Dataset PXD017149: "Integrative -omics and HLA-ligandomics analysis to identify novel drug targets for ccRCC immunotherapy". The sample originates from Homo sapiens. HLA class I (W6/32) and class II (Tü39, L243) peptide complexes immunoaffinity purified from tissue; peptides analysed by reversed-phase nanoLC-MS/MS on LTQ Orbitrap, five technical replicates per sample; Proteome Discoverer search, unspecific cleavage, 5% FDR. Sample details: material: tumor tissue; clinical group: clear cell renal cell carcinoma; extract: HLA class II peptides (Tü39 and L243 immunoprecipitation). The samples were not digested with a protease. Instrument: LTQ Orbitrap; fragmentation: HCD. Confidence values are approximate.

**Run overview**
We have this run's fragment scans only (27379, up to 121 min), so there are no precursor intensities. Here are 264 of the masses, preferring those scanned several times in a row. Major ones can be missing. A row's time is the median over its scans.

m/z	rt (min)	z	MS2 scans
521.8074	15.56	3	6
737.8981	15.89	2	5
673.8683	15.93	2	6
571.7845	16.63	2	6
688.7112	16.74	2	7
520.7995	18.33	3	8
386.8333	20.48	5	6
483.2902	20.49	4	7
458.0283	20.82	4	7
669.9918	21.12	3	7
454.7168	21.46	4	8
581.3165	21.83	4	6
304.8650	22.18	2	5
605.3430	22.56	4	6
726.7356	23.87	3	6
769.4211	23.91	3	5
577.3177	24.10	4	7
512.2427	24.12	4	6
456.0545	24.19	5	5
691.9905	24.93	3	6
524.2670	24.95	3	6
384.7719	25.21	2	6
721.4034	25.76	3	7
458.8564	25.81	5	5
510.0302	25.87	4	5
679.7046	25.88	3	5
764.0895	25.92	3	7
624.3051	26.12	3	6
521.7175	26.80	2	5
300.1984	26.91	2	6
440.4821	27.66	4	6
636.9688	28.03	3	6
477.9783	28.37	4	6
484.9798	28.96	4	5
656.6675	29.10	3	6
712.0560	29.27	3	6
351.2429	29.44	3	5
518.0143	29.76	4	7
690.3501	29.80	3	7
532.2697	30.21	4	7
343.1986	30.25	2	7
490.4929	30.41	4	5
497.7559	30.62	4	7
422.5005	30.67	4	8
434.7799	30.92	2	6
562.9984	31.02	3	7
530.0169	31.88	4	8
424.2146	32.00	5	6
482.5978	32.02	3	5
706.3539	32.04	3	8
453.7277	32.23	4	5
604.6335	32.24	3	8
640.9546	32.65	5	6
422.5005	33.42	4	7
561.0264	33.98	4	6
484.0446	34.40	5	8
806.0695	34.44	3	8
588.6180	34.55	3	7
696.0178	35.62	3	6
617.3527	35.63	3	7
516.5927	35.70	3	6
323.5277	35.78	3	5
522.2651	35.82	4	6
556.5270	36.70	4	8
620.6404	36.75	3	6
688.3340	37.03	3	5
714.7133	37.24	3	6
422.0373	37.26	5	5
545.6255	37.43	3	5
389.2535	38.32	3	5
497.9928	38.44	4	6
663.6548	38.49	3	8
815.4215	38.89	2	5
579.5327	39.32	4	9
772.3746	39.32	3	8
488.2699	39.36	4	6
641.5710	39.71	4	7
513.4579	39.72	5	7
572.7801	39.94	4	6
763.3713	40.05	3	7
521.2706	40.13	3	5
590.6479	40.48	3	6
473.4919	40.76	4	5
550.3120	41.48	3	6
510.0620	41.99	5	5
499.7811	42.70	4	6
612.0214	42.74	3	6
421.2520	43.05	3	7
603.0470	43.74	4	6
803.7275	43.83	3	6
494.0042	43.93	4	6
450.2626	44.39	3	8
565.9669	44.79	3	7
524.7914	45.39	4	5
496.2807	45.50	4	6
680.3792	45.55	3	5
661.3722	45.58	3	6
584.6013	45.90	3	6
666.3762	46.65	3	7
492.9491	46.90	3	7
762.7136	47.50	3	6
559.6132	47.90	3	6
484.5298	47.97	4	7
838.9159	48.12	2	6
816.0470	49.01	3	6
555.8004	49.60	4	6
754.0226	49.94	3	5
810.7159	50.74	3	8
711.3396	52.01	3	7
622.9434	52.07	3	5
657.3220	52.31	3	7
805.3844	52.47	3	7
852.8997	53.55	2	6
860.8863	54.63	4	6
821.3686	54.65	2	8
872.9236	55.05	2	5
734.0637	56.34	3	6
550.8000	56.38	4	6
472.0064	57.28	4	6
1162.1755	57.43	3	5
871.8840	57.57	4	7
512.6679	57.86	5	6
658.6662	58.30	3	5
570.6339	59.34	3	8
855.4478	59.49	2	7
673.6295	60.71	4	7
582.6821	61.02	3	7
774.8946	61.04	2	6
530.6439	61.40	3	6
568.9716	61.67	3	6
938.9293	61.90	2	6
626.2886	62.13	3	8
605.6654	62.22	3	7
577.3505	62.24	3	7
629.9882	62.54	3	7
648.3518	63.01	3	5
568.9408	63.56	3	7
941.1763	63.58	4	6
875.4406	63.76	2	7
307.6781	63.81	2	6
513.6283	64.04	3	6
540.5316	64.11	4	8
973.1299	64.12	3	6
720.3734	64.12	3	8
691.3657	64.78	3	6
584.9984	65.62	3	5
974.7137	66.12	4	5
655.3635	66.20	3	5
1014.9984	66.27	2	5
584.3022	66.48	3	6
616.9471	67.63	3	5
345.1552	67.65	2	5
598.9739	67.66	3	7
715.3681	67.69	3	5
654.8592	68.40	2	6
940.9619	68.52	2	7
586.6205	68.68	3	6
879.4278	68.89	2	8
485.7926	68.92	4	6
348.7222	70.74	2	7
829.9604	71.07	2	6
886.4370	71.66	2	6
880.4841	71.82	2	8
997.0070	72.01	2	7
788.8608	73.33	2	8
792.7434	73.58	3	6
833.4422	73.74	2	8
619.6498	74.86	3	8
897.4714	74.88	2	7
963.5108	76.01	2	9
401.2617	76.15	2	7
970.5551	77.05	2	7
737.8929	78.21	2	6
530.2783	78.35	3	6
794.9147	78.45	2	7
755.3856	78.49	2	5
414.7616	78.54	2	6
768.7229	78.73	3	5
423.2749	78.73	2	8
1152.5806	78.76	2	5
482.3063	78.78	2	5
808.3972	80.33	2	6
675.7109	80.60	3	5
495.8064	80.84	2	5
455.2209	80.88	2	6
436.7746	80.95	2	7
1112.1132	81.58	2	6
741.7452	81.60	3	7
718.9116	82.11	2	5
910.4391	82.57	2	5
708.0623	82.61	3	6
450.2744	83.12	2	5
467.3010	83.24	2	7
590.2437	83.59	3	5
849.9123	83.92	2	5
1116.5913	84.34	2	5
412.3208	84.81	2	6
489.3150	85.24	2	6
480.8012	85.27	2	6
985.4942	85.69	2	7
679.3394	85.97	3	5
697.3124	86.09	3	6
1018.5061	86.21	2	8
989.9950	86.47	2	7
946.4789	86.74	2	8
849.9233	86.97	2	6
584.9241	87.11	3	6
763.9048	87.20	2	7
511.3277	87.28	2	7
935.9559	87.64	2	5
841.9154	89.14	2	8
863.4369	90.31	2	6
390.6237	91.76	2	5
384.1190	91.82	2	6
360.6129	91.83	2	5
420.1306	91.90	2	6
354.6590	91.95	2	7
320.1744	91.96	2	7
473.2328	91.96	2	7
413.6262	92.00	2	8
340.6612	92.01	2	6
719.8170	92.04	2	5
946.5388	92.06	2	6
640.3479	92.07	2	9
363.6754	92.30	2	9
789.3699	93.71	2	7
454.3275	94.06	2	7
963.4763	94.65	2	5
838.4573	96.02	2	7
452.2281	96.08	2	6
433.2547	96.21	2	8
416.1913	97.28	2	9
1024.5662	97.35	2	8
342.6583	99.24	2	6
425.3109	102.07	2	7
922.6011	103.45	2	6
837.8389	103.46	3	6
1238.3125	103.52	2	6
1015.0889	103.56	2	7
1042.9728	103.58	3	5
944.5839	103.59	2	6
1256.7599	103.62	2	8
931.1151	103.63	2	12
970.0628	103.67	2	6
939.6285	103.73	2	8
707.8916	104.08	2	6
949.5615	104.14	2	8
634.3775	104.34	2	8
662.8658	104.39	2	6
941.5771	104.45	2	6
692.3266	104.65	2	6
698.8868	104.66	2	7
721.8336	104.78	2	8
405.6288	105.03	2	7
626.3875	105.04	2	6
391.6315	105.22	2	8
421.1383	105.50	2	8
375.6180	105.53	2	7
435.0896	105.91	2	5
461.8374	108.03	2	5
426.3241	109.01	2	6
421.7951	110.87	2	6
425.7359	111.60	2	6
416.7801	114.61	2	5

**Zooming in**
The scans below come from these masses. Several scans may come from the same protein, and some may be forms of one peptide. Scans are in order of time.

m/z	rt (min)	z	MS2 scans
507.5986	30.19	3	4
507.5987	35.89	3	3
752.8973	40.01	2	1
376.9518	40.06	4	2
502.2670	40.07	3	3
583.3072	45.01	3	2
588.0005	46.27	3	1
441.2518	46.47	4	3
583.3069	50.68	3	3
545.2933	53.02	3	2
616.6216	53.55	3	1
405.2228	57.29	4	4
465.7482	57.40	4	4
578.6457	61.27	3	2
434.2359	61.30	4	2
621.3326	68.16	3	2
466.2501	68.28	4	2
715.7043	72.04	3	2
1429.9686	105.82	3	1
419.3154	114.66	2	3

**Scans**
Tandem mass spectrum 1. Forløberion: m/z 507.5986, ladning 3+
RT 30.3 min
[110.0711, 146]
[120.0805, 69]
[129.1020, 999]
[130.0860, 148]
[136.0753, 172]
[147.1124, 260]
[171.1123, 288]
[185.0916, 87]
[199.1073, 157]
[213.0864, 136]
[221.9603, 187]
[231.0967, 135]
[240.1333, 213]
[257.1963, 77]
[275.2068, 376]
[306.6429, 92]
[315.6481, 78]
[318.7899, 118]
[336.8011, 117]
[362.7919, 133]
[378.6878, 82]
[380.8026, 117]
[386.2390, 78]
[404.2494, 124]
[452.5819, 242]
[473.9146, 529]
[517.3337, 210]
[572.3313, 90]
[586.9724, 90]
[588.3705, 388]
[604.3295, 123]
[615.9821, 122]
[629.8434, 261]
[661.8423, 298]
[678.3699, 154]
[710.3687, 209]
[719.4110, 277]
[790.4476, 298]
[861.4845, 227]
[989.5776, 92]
Peak assignments: y1-H2O (129.10) | y1-NH3 (130.09) | y1 (147.11) | a2 (171.11) | PD-CO internal (185.09) | b2 (199.11) | PD internal (213.09) | y2-H2O (257.20) | y2 (275.21) | y3-H2O (386.24) | y3 (404.25) | y13^3+ (473.91) | y4 (517.33) | y11-CH4SO^2+ (572.33) | y5 (588.37) | y11^2+ (604.33) | y12-CH4SO^2+ (629.84) | y12^2+ (661.84) | y13-CH4SO^2+ (678.37) | y13^2+ (710.37) | y6 (719.41) | y7 (790.45) | y8 (861.48) | y9 (989.58)
Candidate sequences:
* TPDAM(ox)KAAMALEKK (99%)

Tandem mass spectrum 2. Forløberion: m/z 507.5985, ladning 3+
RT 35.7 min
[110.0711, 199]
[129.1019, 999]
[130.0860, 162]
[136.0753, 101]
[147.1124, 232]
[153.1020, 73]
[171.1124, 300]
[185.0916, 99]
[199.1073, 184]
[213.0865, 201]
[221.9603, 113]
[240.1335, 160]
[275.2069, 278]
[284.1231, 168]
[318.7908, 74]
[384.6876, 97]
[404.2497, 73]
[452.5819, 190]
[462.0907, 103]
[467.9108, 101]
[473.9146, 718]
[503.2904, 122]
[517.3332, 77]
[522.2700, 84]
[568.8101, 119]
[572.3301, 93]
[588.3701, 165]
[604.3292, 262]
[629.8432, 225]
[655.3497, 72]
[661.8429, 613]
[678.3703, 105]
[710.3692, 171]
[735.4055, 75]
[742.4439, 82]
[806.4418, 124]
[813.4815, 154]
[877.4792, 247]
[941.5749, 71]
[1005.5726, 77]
Same precursor as scan 1, but 5 min later. A modification may sit on another residue here, which would move the fragments between the two sites. The peaks in common include scan 1's y2, y3, y4, y5, y11^2+, y12^2+, y13^2+ and y13^3+.
Peak assignments: y1-H2O (129.10) | y1-NH3 (130.09) | y1 (147.11) | a2 (171.11) | PD-CO internal (185.09) | b2 (199.11) | PD internal (213.09) | y2 (275.21) | PDA internal (284.12) | b8-H2O^2+ (384.69) | y3 (404.25) | y13^3+ (473.91) | y9^2+ (503.29) | y4 (517.33) | y10^2+ (568.81) | y11-CH4SO^2+ (572.33) | y5 (588.37) | y11^2+ (604.33) | y12-CH4SO^2+ (629.84) | y12^2+ (661.84) | y13-CH4SO^2+ (678.37) | y13^2+ (710.37) | y6 (735.41) | y7-CH4SO (742.44) | y7 (806.44) | y8-CH4SO (813.48) | y8 (877.48) | y9-CH4SO (941.57) | y9 (1005.57)
Candidate sequences:
* TPDAMKAAM(ox)ALEKK (99%)

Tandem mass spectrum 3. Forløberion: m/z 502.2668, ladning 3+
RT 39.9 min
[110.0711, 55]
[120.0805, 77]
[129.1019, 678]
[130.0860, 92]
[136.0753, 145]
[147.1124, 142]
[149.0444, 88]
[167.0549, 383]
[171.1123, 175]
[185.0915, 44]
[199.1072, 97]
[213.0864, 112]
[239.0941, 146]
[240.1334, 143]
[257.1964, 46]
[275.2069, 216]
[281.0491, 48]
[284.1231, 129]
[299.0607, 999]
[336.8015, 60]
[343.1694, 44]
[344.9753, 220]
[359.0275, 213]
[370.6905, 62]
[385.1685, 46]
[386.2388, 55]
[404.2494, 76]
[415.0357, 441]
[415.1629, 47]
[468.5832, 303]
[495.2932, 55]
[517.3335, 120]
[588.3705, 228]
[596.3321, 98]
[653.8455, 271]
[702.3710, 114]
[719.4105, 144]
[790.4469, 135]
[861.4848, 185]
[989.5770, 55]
Compared with scan 2, the neutral mass is about 16.00 Da lighter. Recurring here: that scan's b2, y1, y2, y3, y4 and y5. Shifted by that mass, divided by the ion's charge: that scan's y6 to 719.41, y7 to 790.45, y8 to 861.48, y9 to 989.58, y9^2+ to 495.29.
Peak assignments: y1-H2O (129.10) | y1-NH3 (130.09) | y1 (147.11) | a2 (171.11) | b2 (199.11) | y2-H2O (257.20) | y2 (275.21) | PDA internal (284.12) | b4 (385.17) | y3-H2O (386.24) | y3 (404.25) | PDAM internal (415.16) | y13^3+ (468.58) | y9^2+ (495.29) | y4 (517.33) | y5 (588.37) | y11^2+ (596.33) | y12^2+ (653.85) | y13^2+ (702.37) | y6 (719.41) | y7 (790.45) | y8 (861.48) | y9 (989.58)
Candidate sequences:
* TPDAMKAAMALEKK (99%)

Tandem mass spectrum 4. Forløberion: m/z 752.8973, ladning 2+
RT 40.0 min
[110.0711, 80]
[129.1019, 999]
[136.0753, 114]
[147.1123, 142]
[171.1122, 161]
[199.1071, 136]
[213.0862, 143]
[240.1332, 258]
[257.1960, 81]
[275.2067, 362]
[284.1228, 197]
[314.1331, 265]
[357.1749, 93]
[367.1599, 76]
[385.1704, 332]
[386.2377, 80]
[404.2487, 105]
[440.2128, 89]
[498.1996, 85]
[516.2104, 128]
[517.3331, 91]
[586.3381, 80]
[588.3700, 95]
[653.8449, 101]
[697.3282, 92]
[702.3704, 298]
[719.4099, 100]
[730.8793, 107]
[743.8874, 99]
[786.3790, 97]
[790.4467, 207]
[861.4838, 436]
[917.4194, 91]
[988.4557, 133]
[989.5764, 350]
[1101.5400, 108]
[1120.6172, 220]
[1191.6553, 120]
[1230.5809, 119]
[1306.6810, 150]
Same neutral mass as scan 3, at another charge and at about the same time. Recurring here: that scan's y4, y5, y6, y7, y8, y9, y12^2+ and y13^2+.
Peak assignments: y1-H2O (129.10) | y1 (147.11) | a2 (171.11) | b2 (199.11) | PD internal (213.09) | y2-H2O (257.20) | y2 (275.21) | PDA internal (284.12) | b3 (314.13) | a4 (357.17) | b4-H2O (367.16) | b4 (385.17) | y3-H2O (386.24) | y3 (404.25) | b5-H2O (498.20) | b5 (516.21) | y4 (517.33) | y5 (588.37) | y12^2+ (653.84) | b7-H2O (697.33) | y13^2+ (702.37) | y6 (719.41) | p-H2O^2+ (743.89) | b8 (786.38) | y7 (790.45) | y8 (861.48) | b9 (917.42) | b10 (988.46) | y9 (989.58) | b11 (1101.54) | y10 (1120.62) | y11 (1191.66) | b12 (1230.58) | y12 (1306.68)
Candidate sequences:
* TPDAMKAAMALEKK (99%)

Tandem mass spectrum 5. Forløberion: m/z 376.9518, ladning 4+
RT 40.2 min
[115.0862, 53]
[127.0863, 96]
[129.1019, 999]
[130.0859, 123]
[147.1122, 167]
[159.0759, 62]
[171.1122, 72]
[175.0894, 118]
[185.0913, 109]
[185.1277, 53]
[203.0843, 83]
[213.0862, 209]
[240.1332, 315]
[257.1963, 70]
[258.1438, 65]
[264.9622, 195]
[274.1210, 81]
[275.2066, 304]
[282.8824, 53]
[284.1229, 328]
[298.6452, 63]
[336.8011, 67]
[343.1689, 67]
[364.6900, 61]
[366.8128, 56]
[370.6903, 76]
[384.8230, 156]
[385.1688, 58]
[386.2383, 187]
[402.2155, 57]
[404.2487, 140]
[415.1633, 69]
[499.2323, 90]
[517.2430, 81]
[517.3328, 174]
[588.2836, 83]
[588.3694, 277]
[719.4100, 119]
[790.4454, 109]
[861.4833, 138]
The same neutral mass as scan 3, in a different charge state and at about the same time. Shared peaks include scan 3's y1, y2, y3, y4, y5, y6, y7 and y8.
Peak assignments: y1-H2O (129.10) | y1-NH3 (130.09) | y1 (147.11) | a2 (171.11) | y2-H2O (257.20) | AAM internal (274.12) | y2 (275.21) | PDA internal (284.12) | b4 (385.17) | y3-H2O (386.24) | AMKA internal (402.22) | y3 (404.25) | PDAM internal (415.16) | y4 (517.33) | y5 (588.37) | y6 (719.41) | y7 (790.45) | y8 (861.48)
Candidate sequences:
* TPDAMKAAMALEKK (99%)

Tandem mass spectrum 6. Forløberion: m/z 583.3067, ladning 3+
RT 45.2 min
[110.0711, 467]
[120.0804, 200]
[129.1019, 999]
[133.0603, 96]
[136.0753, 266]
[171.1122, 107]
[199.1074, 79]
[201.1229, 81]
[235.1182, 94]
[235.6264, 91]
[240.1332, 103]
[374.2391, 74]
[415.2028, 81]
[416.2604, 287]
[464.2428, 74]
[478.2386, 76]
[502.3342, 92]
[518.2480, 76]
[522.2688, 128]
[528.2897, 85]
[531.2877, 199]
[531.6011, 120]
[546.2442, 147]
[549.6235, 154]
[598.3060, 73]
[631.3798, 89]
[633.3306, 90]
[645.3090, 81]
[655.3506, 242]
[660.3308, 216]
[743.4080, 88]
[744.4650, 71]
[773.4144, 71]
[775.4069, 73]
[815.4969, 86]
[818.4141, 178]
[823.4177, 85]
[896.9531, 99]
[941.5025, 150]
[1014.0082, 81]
Peak assignments: y1 (133.06) | a2 (171.11) | b2 (199.11) | y3 (374.24) | y4 (502.33) | y15^3+ (549.62) | y5 (631.38) | y14-CH4SO^2+ (743.41) | y6 (744.47) | y14^2+ (775.41) | y7 (815.50)
Candidate sequences:
* TPDAMKAAM(ox)ALEKKLN (45%)
* TPDAM(ox)KAAMALEKKLN (40%)
These differ only in where the modification sits.

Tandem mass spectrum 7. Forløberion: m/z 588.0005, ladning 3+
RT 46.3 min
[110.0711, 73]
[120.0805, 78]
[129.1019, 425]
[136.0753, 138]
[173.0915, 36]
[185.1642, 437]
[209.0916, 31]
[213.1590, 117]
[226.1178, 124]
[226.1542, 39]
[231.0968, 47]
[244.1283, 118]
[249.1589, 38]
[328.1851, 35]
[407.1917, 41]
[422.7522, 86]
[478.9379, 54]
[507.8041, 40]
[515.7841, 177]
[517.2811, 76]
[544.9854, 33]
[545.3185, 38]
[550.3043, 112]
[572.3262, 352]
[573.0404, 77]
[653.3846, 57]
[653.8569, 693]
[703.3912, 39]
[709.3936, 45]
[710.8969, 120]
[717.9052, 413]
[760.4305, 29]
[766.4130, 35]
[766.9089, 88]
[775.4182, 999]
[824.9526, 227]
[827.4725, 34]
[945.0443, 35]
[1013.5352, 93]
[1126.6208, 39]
Peak assignments: imm Y (136.08) | a2 (185.16) | b2 (213.16) | DK internal (244.13) | b3 (328.19) | DKY internal (407.19) | y7^2+ (422.75) | y12^3+ (478.94) | y9^2+ (515.78) | y13^3+ (517.28) | y14^3+ (550.30) | y10^2+ (572.33) | y11^2+ (653.86) | y12-NH3^2+ (709.39) | y12^2+ (717.91) | y13-H2O^2+ (766.41) | y13-NH3^2+ (766.91) | y13^2+ (775.42) | y14^2+ (824.95) | y7-NH3 (827.47) | y9-NH3 (1013.54) | y10-NH3 (1126.62)
Candidate sequences:
* IVDKYIGESARLIRE (99%)

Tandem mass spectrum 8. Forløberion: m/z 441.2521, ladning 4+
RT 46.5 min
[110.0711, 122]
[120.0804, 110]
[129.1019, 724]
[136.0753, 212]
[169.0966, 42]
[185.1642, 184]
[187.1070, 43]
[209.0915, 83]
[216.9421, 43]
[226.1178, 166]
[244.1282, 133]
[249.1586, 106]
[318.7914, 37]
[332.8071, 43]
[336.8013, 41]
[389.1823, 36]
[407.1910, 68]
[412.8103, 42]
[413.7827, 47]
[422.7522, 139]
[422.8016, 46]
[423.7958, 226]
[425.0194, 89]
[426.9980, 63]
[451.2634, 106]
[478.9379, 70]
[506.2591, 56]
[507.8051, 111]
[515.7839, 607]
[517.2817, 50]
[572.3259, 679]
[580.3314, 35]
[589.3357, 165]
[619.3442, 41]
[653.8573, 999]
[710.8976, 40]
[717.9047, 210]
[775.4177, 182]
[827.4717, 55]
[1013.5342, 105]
The same neutral mass as scan 7, at another charge and at about the same time. The peaks in common include that scan's y7^2+, y9^2+, y10^2+, y11^2+, y12^2+, y12^3+, y13^2+ and y13^3+.
Peak assignments: imm Y (136.08) | a2 (185.16) | DK internal (244.13) | DKY internal (407.19) | y7^2+ (422.75) | y12^3+ (478.94) | VDKY internal (506.26) | y9^2+ (515.78) | y13^3+ (517.28) | y10^2+ (572.33) | b5 (619.34) | y11^2+ (653.86) | y12^2+ (717.90) | y13^2+ (775.42) | y7-NH3 (827.47) | y9-NH3 (1013.53)
Candidate sequences:
* IVDKYIGESARLIRE (90%)

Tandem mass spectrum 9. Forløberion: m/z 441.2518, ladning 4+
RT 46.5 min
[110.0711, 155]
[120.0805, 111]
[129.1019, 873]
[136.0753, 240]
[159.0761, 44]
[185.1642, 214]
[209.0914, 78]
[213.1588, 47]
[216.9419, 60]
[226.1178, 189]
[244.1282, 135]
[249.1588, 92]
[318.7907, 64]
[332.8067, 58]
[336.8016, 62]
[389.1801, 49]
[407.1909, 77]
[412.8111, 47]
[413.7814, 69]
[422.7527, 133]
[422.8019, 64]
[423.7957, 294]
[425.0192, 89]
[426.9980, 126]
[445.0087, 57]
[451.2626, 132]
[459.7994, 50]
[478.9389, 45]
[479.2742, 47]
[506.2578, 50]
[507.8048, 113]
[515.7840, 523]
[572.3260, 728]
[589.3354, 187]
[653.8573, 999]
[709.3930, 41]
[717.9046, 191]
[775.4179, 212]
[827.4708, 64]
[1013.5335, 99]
The same precursor as scan 8 and at about the same time. Shared peaks include that scan's y7^2+, y9^2+, y10^2+, y11^2+, y12^2+, y12^3+ and y13^2+.
Peak assignments: imm Y (136.08) | SA internal (159.08) | a2 (185.16) | b2 (213.16) | DK internal (244.13) | DKY internal (407.19) | y7^2+ (422.75) | y12^3+ (478.94) | y12^3+ isotope (479.27) | VDKY internal (506.26) | y9^2+ (515.78) | y10^2+ (572.33) | y11^2+ (653.86) | y12-NH3^2+ (709.39) | y12^2+ (717.90) | y13^2+ (775.42) | y7-NH3 (827.47) | y9-NH3 (1013.53)
Candidate sequences:
* IVDKYIGESARLIRE (90%)

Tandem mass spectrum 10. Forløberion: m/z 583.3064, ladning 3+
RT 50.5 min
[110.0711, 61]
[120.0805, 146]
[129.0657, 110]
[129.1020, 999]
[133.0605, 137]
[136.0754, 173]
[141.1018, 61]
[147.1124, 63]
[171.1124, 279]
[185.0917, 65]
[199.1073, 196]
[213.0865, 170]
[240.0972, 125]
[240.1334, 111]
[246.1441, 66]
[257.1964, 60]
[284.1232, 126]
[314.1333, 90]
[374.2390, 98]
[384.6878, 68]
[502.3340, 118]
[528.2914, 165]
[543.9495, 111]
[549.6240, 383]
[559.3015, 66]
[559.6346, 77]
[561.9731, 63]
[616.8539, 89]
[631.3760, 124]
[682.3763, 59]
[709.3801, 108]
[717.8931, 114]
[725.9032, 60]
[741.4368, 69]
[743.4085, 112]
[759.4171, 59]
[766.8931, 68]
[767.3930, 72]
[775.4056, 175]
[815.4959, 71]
Relative to scan 1, this peptide measures about 227.12 Da heavier. The peaks in common include scan 1's b2. Shifted by that mass, divided by the ion's charge: that scan's y1 to 374.24 (y3 here), y2 to 502.33 (y4 here), y3 to 631.38 (y5 here), y5 to 815.50 (y7 here), y11^2+ to 717.89 (y13^2+ here).
Peak assignments: y1 (133.06) | a2 (171.11) | b2 (199.11) | y2 (246.14) | PDA internal (284.12) | b3 (314.13) | y3 (374.24) | b8-H2O^2+ (384.69) | y4 (502.33) | y15^3+ (549.62) | p-CH4SO^3+ (561.97) | y11^2+ (616.85) | y5 (631.38) | y12^2+ (682.38) | y13-NH3^2+ (709.38) | y13^2+ (717.89) | y14-CH4SO^2+ (743.41) | y14-NH3^2+ (766.89) | y14-NH3^2+ isotope (767.39) | y14^2+ (775.41) | y7 (815.50)
Candidate sequences:
* TPDAMKAAM(ox)ALEKKLN (90%)
* TPDAM(ox)KAAMALEKKLN (10%)
These differ only in where the modification sits.

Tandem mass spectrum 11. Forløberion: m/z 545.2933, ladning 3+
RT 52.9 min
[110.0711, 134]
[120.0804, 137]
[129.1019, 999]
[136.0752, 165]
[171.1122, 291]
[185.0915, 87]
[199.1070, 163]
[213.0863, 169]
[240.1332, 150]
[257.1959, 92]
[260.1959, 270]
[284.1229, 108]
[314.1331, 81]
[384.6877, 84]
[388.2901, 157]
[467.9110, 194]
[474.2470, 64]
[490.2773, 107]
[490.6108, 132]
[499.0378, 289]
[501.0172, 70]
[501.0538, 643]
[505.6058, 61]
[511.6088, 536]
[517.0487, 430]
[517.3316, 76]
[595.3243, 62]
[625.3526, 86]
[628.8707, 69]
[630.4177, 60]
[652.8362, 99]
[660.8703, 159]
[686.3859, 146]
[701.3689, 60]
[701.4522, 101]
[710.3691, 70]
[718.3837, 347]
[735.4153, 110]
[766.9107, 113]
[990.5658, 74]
Relative to scan 1, this peptide measures about 113.08 Da heavier. The peaks in common include scan 1's b2. Moved by the same mass: that scan's y1 to 260.20 (y2 here), y2 to 388.29 (y3 here), y3 to 517.33 (y4 here), y4 to 630.42 (y5 here), y5 to 701.45 (y6 here).
Peak assignments: a2 (171.11) | b2 (199.11) | y2 (260.20) | PDA internal (284.12) | b3 (314.13) | b8-H2O^2+ (384.69) | y3 (388.29) | y14^3+ (511.61) | y4 (517.33) | y11^2+ (625.35) | y12-CH4SO^2+ (628.87) | y5 (630.42) | y12^2+ (660.87) | y13-CH4SO^2+ (686.39) | y6 (701.45) | y13^2+ (718.38) | y14^2+ (766.91) | y9 (990.57)
Candidate sequences:
* TPDAMKAAM(ox)ALEKKL (95%)

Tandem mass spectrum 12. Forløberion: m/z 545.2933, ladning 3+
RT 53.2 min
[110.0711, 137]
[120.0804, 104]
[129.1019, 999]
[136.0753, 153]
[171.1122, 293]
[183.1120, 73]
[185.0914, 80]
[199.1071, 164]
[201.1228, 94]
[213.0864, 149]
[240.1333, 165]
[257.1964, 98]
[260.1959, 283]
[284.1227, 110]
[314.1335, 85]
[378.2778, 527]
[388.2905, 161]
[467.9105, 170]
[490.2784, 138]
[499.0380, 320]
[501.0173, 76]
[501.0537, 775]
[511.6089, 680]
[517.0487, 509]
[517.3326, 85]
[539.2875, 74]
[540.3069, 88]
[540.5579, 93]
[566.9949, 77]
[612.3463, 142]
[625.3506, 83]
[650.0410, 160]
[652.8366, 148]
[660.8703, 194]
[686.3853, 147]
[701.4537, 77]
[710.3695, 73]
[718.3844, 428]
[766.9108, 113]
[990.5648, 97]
The same precursor as scan 11 and at about the same time. Recurring here: that scan's y4, y6, y9, y11^2+, y12^2+, y13^2+, y14^2+ and y14^3+.
Peak assignments: a2 (171.11) | b2 (199.11) | y2 (260.20) | PDA internal (284.12) | b3 (314.13) | y3 (388.29) | y14^3+ (511.61) | y4 (517.33) | p-H2O^3+ (539.29) | y11^2+ (625.35) | y12^2+ (660.87) | y13-CH4SO^2+ (686.39) | y6 (701.45) | y13^2+ (718.38) | y14^2+ (766.91) | y9 (990.56)
Candidate sequences:
* TPDAMKAAM(ox)ALEKKL (95%)

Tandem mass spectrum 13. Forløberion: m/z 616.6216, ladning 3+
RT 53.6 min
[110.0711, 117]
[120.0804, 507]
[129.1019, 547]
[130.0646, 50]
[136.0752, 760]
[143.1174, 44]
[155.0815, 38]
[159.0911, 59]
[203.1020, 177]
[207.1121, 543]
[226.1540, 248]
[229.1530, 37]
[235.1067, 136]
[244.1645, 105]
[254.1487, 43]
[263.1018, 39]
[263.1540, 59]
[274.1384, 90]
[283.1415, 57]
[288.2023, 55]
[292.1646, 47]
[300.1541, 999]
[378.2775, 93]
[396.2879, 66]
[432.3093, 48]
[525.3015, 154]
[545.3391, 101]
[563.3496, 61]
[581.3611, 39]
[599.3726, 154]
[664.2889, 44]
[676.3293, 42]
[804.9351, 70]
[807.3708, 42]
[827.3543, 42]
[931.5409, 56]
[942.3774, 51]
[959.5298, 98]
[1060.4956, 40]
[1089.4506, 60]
Peak assignments: imm F (120.08) | imm Y (136.08) | y2 (203.10) | a2 (207.11) | PK internal (226.15) | b2 (235.11) | y5-H2O^2+ (254.15) | FD internal (263.10) | y5^2+ (263.15) | YK internal (292.16) | y3 (300.15) | y5 (525.30) | y12^2+ (676.33) | y14^2+ (807.37) | y10 (1060.50)
Candidate sequences:
* AYFDYKDESGFPKPPS (90%)

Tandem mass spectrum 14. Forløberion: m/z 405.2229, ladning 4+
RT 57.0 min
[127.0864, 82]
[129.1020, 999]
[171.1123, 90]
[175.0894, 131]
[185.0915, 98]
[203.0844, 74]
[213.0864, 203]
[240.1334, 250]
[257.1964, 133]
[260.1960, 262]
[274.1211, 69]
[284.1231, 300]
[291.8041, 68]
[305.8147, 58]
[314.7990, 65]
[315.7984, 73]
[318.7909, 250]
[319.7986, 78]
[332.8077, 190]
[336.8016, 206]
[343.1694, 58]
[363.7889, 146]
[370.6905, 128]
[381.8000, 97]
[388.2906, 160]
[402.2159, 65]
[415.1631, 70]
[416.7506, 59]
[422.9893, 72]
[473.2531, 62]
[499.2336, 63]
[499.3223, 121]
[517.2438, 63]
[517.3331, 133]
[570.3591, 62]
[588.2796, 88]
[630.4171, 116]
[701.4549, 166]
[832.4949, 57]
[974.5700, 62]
Against scan 11, the neutral mass is about 16.00 Da lighter. Recurring here: that scan's y2, y3, y4, y5 and y6. Moved by the same mass: that scan's y9 to 974.57.
Peak assignments: a2 (171.11) | y2 (260.20) | AAM internal (274.12) | PDA internal (284.12) | y3 (388.29) | AMKA internal (402.22) | PDAM internal (415.16) | y7^2+ (416.75) | y4-H2O (499.32) | y4 (517.33) | y5 (630.42) | y6 (701.45) | y7 (832.49) | y9 (974.57)
Candidate sequences:
* TPDAMKAAMALEKKL (99%)

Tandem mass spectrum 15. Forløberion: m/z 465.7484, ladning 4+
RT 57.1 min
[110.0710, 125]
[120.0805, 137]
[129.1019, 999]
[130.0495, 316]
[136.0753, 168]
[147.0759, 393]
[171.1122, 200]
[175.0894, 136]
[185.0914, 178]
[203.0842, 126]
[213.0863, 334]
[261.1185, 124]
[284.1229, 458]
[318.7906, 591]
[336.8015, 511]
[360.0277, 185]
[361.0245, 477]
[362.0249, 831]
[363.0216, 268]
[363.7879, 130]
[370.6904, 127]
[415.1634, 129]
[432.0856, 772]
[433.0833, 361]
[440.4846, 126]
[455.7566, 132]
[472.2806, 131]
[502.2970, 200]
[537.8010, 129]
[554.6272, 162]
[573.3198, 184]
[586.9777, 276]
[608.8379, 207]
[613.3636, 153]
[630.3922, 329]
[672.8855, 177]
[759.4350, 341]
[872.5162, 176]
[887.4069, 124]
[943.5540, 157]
Compared with scan 14, the neutral mass is about 242.10 Da heavier. Shifted by that mass: that scan's y2 to 502.30 (y4 here), y3 to 630.39 (y5 here), y4 to 759.44 (y6 here), y5 to 872.52 (y7 here), y6 to 943.55 (y8 here).
Peak assignments: y1-NH3 (130.05) | y1 (147.08) | a2 (171.11) | y2 (261.12) | PDA internal (284.12) | PDAM internal (415.16) | y16^4+ (440.48) | y8^2+ (472.28) | y4 (502.30) | y9^2+ (537.80) | y15^3+ (554.63) | y10^2+ (573.32) | y16^3+ (586.98) | y11^2+ (608.84) | y5-NH3 (613.36) | y5 (630.39) | y12^2+ (672.89) | y6 (759.44) | y7 (872.52) | y8 (943.55)
Candidate sequences:
* TPDAMKAAMALEKKLNQ (99%)

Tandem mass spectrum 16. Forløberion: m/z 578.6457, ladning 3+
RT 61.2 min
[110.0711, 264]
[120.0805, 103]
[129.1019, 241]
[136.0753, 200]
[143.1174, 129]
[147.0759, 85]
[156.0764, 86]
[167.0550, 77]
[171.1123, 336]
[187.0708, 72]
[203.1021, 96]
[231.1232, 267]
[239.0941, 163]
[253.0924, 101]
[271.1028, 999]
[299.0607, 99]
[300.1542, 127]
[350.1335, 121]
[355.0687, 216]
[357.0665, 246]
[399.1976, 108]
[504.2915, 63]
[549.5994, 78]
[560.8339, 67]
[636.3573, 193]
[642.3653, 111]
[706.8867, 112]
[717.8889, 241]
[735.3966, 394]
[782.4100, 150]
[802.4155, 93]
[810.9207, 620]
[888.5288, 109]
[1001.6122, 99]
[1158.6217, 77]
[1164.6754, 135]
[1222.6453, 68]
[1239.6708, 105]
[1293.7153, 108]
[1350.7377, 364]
Peak assignments: imm H (110.07) | imm F (120.08) | imm Y (136.08) | a2 (143.12) | b2 (171.11) | GE internal (187.07) | y2-H2O (253.09) | y2 (271.10) | b3 (300.15) | GEY internal (350.13) | y3 (399.20) | y10^2+ (636.36) | y11^2+ (717.89) | y12^2+ (782.41) | y13^2+ (810.92) | y9 (1158.62) | b10 (1222.65)
Candidate sequences:
* LGEYLFERLTLKHD (99%)

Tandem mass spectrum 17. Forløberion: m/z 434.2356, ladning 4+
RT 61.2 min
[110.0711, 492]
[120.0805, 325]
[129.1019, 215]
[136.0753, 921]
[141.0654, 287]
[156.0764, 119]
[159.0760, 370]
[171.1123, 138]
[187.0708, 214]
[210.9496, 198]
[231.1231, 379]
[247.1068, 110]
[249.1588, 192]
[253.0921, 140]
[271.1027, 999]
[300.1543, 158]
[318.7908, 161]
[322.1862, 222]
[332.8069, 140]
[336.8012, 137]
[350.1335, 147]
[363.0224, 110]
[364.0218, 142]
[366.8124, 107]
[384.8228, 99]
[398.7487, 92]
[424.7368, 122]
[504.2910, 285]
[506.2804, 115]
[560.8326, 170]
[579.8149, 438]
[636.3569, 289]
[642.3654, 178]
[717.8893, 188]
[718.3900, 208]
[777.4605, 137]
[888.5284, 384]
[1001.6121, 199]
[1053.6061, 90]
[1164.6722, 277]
Same neutral mass as scan 16, at another charge and at about the same time. Shared peaks include scan 16's b2, b3, y2, y10^2+ and y11^2+.
Peak assignments: imm H (110.07) | imm F (120.08) | imm Y (136.08) | GE-CO internal (159.08) | b2 (171.11) | GE internal (187.07) | y2-H2O (253.09) | y2 (271.10) | b3 (300.15) | GEY internal (350.13) | y8^2+ (506.28) | y9^2+ (579.81) | y10^2+ (636.36) | y11^2+ (717.89) | y11^2+ isotope (718.39)
Candidate sequences:
* LGEYLFERLTLKHD (90%)

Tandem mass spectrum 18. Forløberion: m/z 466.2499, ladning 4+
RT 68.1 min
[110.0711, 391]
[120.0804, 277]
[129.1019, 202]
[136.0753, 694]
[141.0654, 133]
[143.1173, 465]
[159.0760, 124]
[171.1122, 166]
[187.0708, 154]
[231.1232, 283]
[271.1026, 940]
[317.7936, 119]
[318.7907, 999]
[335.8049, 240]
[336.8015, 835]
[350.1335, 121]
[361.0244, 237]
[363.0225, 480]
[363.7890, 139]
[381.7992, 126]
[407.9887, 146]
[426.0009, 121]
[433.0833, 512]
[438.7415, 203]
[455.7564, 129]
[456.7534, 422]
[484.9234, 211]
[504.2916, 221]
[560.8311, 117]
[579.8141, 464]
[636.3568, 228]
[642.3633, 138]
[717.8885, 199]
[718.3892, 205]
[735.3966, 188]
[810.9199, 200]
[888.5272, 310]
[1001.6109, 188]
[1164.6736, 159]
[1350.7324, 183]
Relative to scan 16, this peptide measures about 128.06 Da heavier. Shared peaks include scan 16's y2, y10^2+, y11^2+ and y13^2+.
Peak assignments: imm H (110.07) | imm F (120.08) | imm Y (136.08) | y2 (271.10) | GEY internal (350.13) | y9^2+ (579.81) | y10^2+ (636.36) | y11^2+ (717.89) | y11^2+ isotope (718.39) | y13^2+ (810.92)
Candidate sequences:
* AGLGEYLFERLTLKHD (90%)

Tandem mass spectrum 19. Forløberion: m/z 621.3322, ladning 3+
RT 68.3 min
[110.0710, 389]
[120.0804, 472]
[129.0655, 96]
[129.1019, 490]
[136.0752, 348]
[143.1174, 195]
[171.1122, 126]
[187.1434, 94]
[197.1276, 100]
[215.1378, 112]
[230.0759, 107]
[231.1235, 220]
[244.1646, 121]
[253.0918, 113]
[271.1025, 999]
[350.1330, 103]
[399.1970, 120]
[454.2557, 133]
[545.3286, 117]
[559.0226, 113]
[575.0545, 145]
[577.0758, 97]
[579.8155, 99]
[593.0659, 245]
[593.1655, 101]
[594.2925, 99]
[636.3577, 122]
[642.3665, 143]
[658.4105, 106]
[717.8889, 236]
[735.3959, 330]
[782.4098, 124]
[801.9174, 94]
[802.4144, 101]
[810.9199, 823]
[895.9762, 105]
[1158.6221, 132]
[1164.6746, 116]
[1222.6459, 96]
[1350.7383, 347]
The same neutral mass as scan 18, at another charge and at about the same time. Recurring here: that scan's y2, y9^2+, y10^2+, y11^2+ and y13^2+.
Peak assignments: imm H (110.07) | imm F (120.08) | b2 (129.07) | imm Y (136.08) | GL-CO internal (143.12) | GL internal (171.11) | LT-CO internal (187.14) | LT-H2O internal (197.13) | LT internal (215.14) | y2-H2O (253.09) | y2 (271.10) | GEY internal (350.13) | y3 (399.20) | y9^2+ (579.82) | y10^2+ (636.36) | y11^2+ (717.89) | y12^2+ (782.41) | y13-H2O^2+ (801.92) | y13-NH3^2+ (802.41) | y13^2+ (810.92) | y15^2+ (895.98) | y9 (1158.62)
Candidate sequences:
* AGLGEYLFERLTLKHD (99%)

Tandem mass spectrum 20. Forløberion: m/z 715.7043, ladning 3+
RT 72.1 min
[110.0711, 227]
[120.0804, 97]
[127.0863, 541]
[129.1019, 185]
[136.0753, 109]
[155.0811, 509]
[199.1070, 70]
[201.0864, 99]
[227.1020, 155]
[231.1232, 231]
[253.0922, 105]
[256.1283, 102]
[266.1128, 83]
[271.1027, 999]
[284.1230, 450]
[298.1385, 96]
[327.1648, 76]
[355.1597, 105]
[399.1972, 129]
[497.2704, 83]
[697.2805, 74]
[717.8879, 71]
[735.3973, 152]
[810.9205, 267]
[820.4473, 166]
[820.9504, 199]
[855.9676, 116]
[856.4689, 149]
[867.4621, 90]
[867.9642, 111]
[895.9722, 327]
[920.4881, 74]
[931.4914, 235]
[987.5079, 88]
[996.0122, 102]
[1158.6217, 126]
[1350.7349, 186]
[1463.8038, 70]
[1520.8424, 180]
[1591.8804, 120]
Compared with scan 19, the neutral mass is about 283.12 Da heavier. Recurring here: scan 19's y2, y3, y9, y11^2+, y13^2+ and y15^2+.
Peak assignments: imm H (110.07) | imm F (120.08) | a2 (127.09) | imm Y (136.08) | b2 (155.08) | PE-CO internal (199.11) | EA internal (201.09) | PE internal (227.10) | y2-H2O (253.09) | a3 (256.13) | b3-H2O (266.11) | y2 (271.10) | b3 (284.12) | PEA internal (298.14) | a4 (327.16) | b4 (355.16) | y3 (399.20) | y8-H2O^2+ (497.27) | y11^2+ (717.89) | y13^2+ (810.92) | y14^2+ (867.46) | y14^2+ isotope (867.96) | y15^2+ (895.97) | y16^2+ (931.49) | y17^2+ (996.01) | y9 (1158.62)
Candidate sequences:
* GPEAGLGEYLFERLTLKHD (99%)

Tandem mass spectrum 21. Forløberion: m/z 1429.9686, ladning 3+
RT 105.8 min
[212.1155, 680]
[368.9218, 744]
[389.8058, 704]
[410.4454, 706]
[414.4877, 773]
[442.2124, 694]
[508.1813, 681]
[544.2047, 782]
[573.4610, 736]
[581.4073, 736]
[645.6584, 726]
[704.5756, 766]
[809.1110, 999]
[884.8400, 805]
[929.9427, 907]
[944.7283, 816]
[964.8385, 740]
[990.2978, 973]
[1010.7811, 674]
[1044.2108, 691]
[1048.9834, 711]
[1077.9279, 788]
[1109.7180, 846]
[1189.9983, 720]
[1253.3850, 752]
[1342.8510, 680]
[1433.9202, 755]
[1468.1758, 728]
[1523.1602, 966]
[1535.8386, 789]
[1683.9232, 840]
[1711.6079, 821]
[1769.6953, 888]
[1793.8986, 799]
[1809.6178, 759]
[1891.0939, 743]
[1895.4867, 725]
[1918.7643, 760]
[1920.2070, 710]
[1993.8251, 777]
Peak assignments: none made
Candidate sequences: unidentified

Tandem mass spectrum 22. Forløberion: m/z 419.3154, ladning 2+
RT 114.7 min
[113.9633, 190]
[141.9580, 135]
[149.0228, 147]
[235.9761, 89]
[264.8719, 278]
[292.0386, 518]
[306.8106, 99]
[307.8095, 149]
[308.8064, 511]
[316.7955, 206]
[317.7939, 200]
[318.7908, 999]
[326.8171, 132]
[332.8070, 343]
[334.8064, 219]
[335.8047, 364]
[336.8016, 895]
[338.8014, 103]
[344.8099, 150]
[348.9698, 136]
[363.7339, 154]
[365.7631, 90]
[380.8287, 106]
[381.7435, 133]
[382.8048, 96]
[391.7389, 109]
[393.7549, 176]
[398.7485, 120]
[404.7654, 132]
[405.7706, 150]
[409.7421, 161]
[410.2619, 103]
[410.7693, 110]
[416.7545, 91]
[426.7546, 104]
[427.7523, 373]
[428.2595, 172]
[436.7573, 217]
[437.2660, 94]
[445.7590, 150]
Peak assignments: none made
Candidate sequences: no confident match

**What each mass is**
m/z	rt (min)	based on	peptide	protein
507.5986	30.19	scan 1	TPDAM(ox)KAAMALEKK	FTL
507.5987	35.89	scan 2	TPDAMKAAM(ox)ALEKK	FTL
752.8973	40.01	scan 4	TPDAMKAAMALEKK	FTL
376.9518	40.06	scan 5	TPDAMKAAMALEKK	FTL
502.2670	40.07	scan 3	TPDAMKAAMALEKK	FTL
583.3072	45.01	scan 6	TPDAMKAAM(ox)ALEKKLN (site uncertain)	FTL
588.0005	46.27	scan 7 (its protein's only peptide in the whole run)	IVDKYIGESARLIRE	PSMC6 (rests on one peptide)
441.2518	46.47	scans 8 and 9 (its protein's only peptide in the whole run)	IVDKYIGESARLIRE	PSMC6 (rests on one peptide)
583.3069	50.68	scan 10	TPDAMKAAM(ox)ALEKKLN (site uncertain)	FTL
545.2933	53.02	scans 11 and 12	TPDAMKAAM(ox)ALEKKL	FTL
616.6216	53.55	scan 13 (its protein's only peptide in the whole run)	AYFDYKDESGFPKPPS	NDFIP1 (rests on one peptide)
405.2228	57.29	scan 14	TPDAMKAAMALEKKL	FTL
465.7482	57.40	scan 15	TPDAMKAAMALEKKLNQ	FTL
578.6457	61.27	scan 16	LGEYLFERLTLKHD	FTL
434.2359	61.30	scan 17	LGEYLFERLTLKHD	FTL
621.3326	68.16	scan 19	AGLGEYLFERLTLKHD	FTL
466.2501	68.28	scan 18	AGLGEYLFERLTLKHD	FTL
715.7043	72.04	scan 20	GPEAGLGEYLFERLTLKHD	FTL
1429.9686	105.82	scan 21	no label	-
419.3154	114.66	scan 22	no label	-

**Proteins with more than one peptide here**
- Scans 1, 2, 3, 4, 5, 6, 10, 11, 12, 14, 15, 16, 17, 18, 19 and 20: 7 peptides of Ferritin light chain (FTL, P02792). These scans cover residues 93-109 and 157-175 of its 175 residues.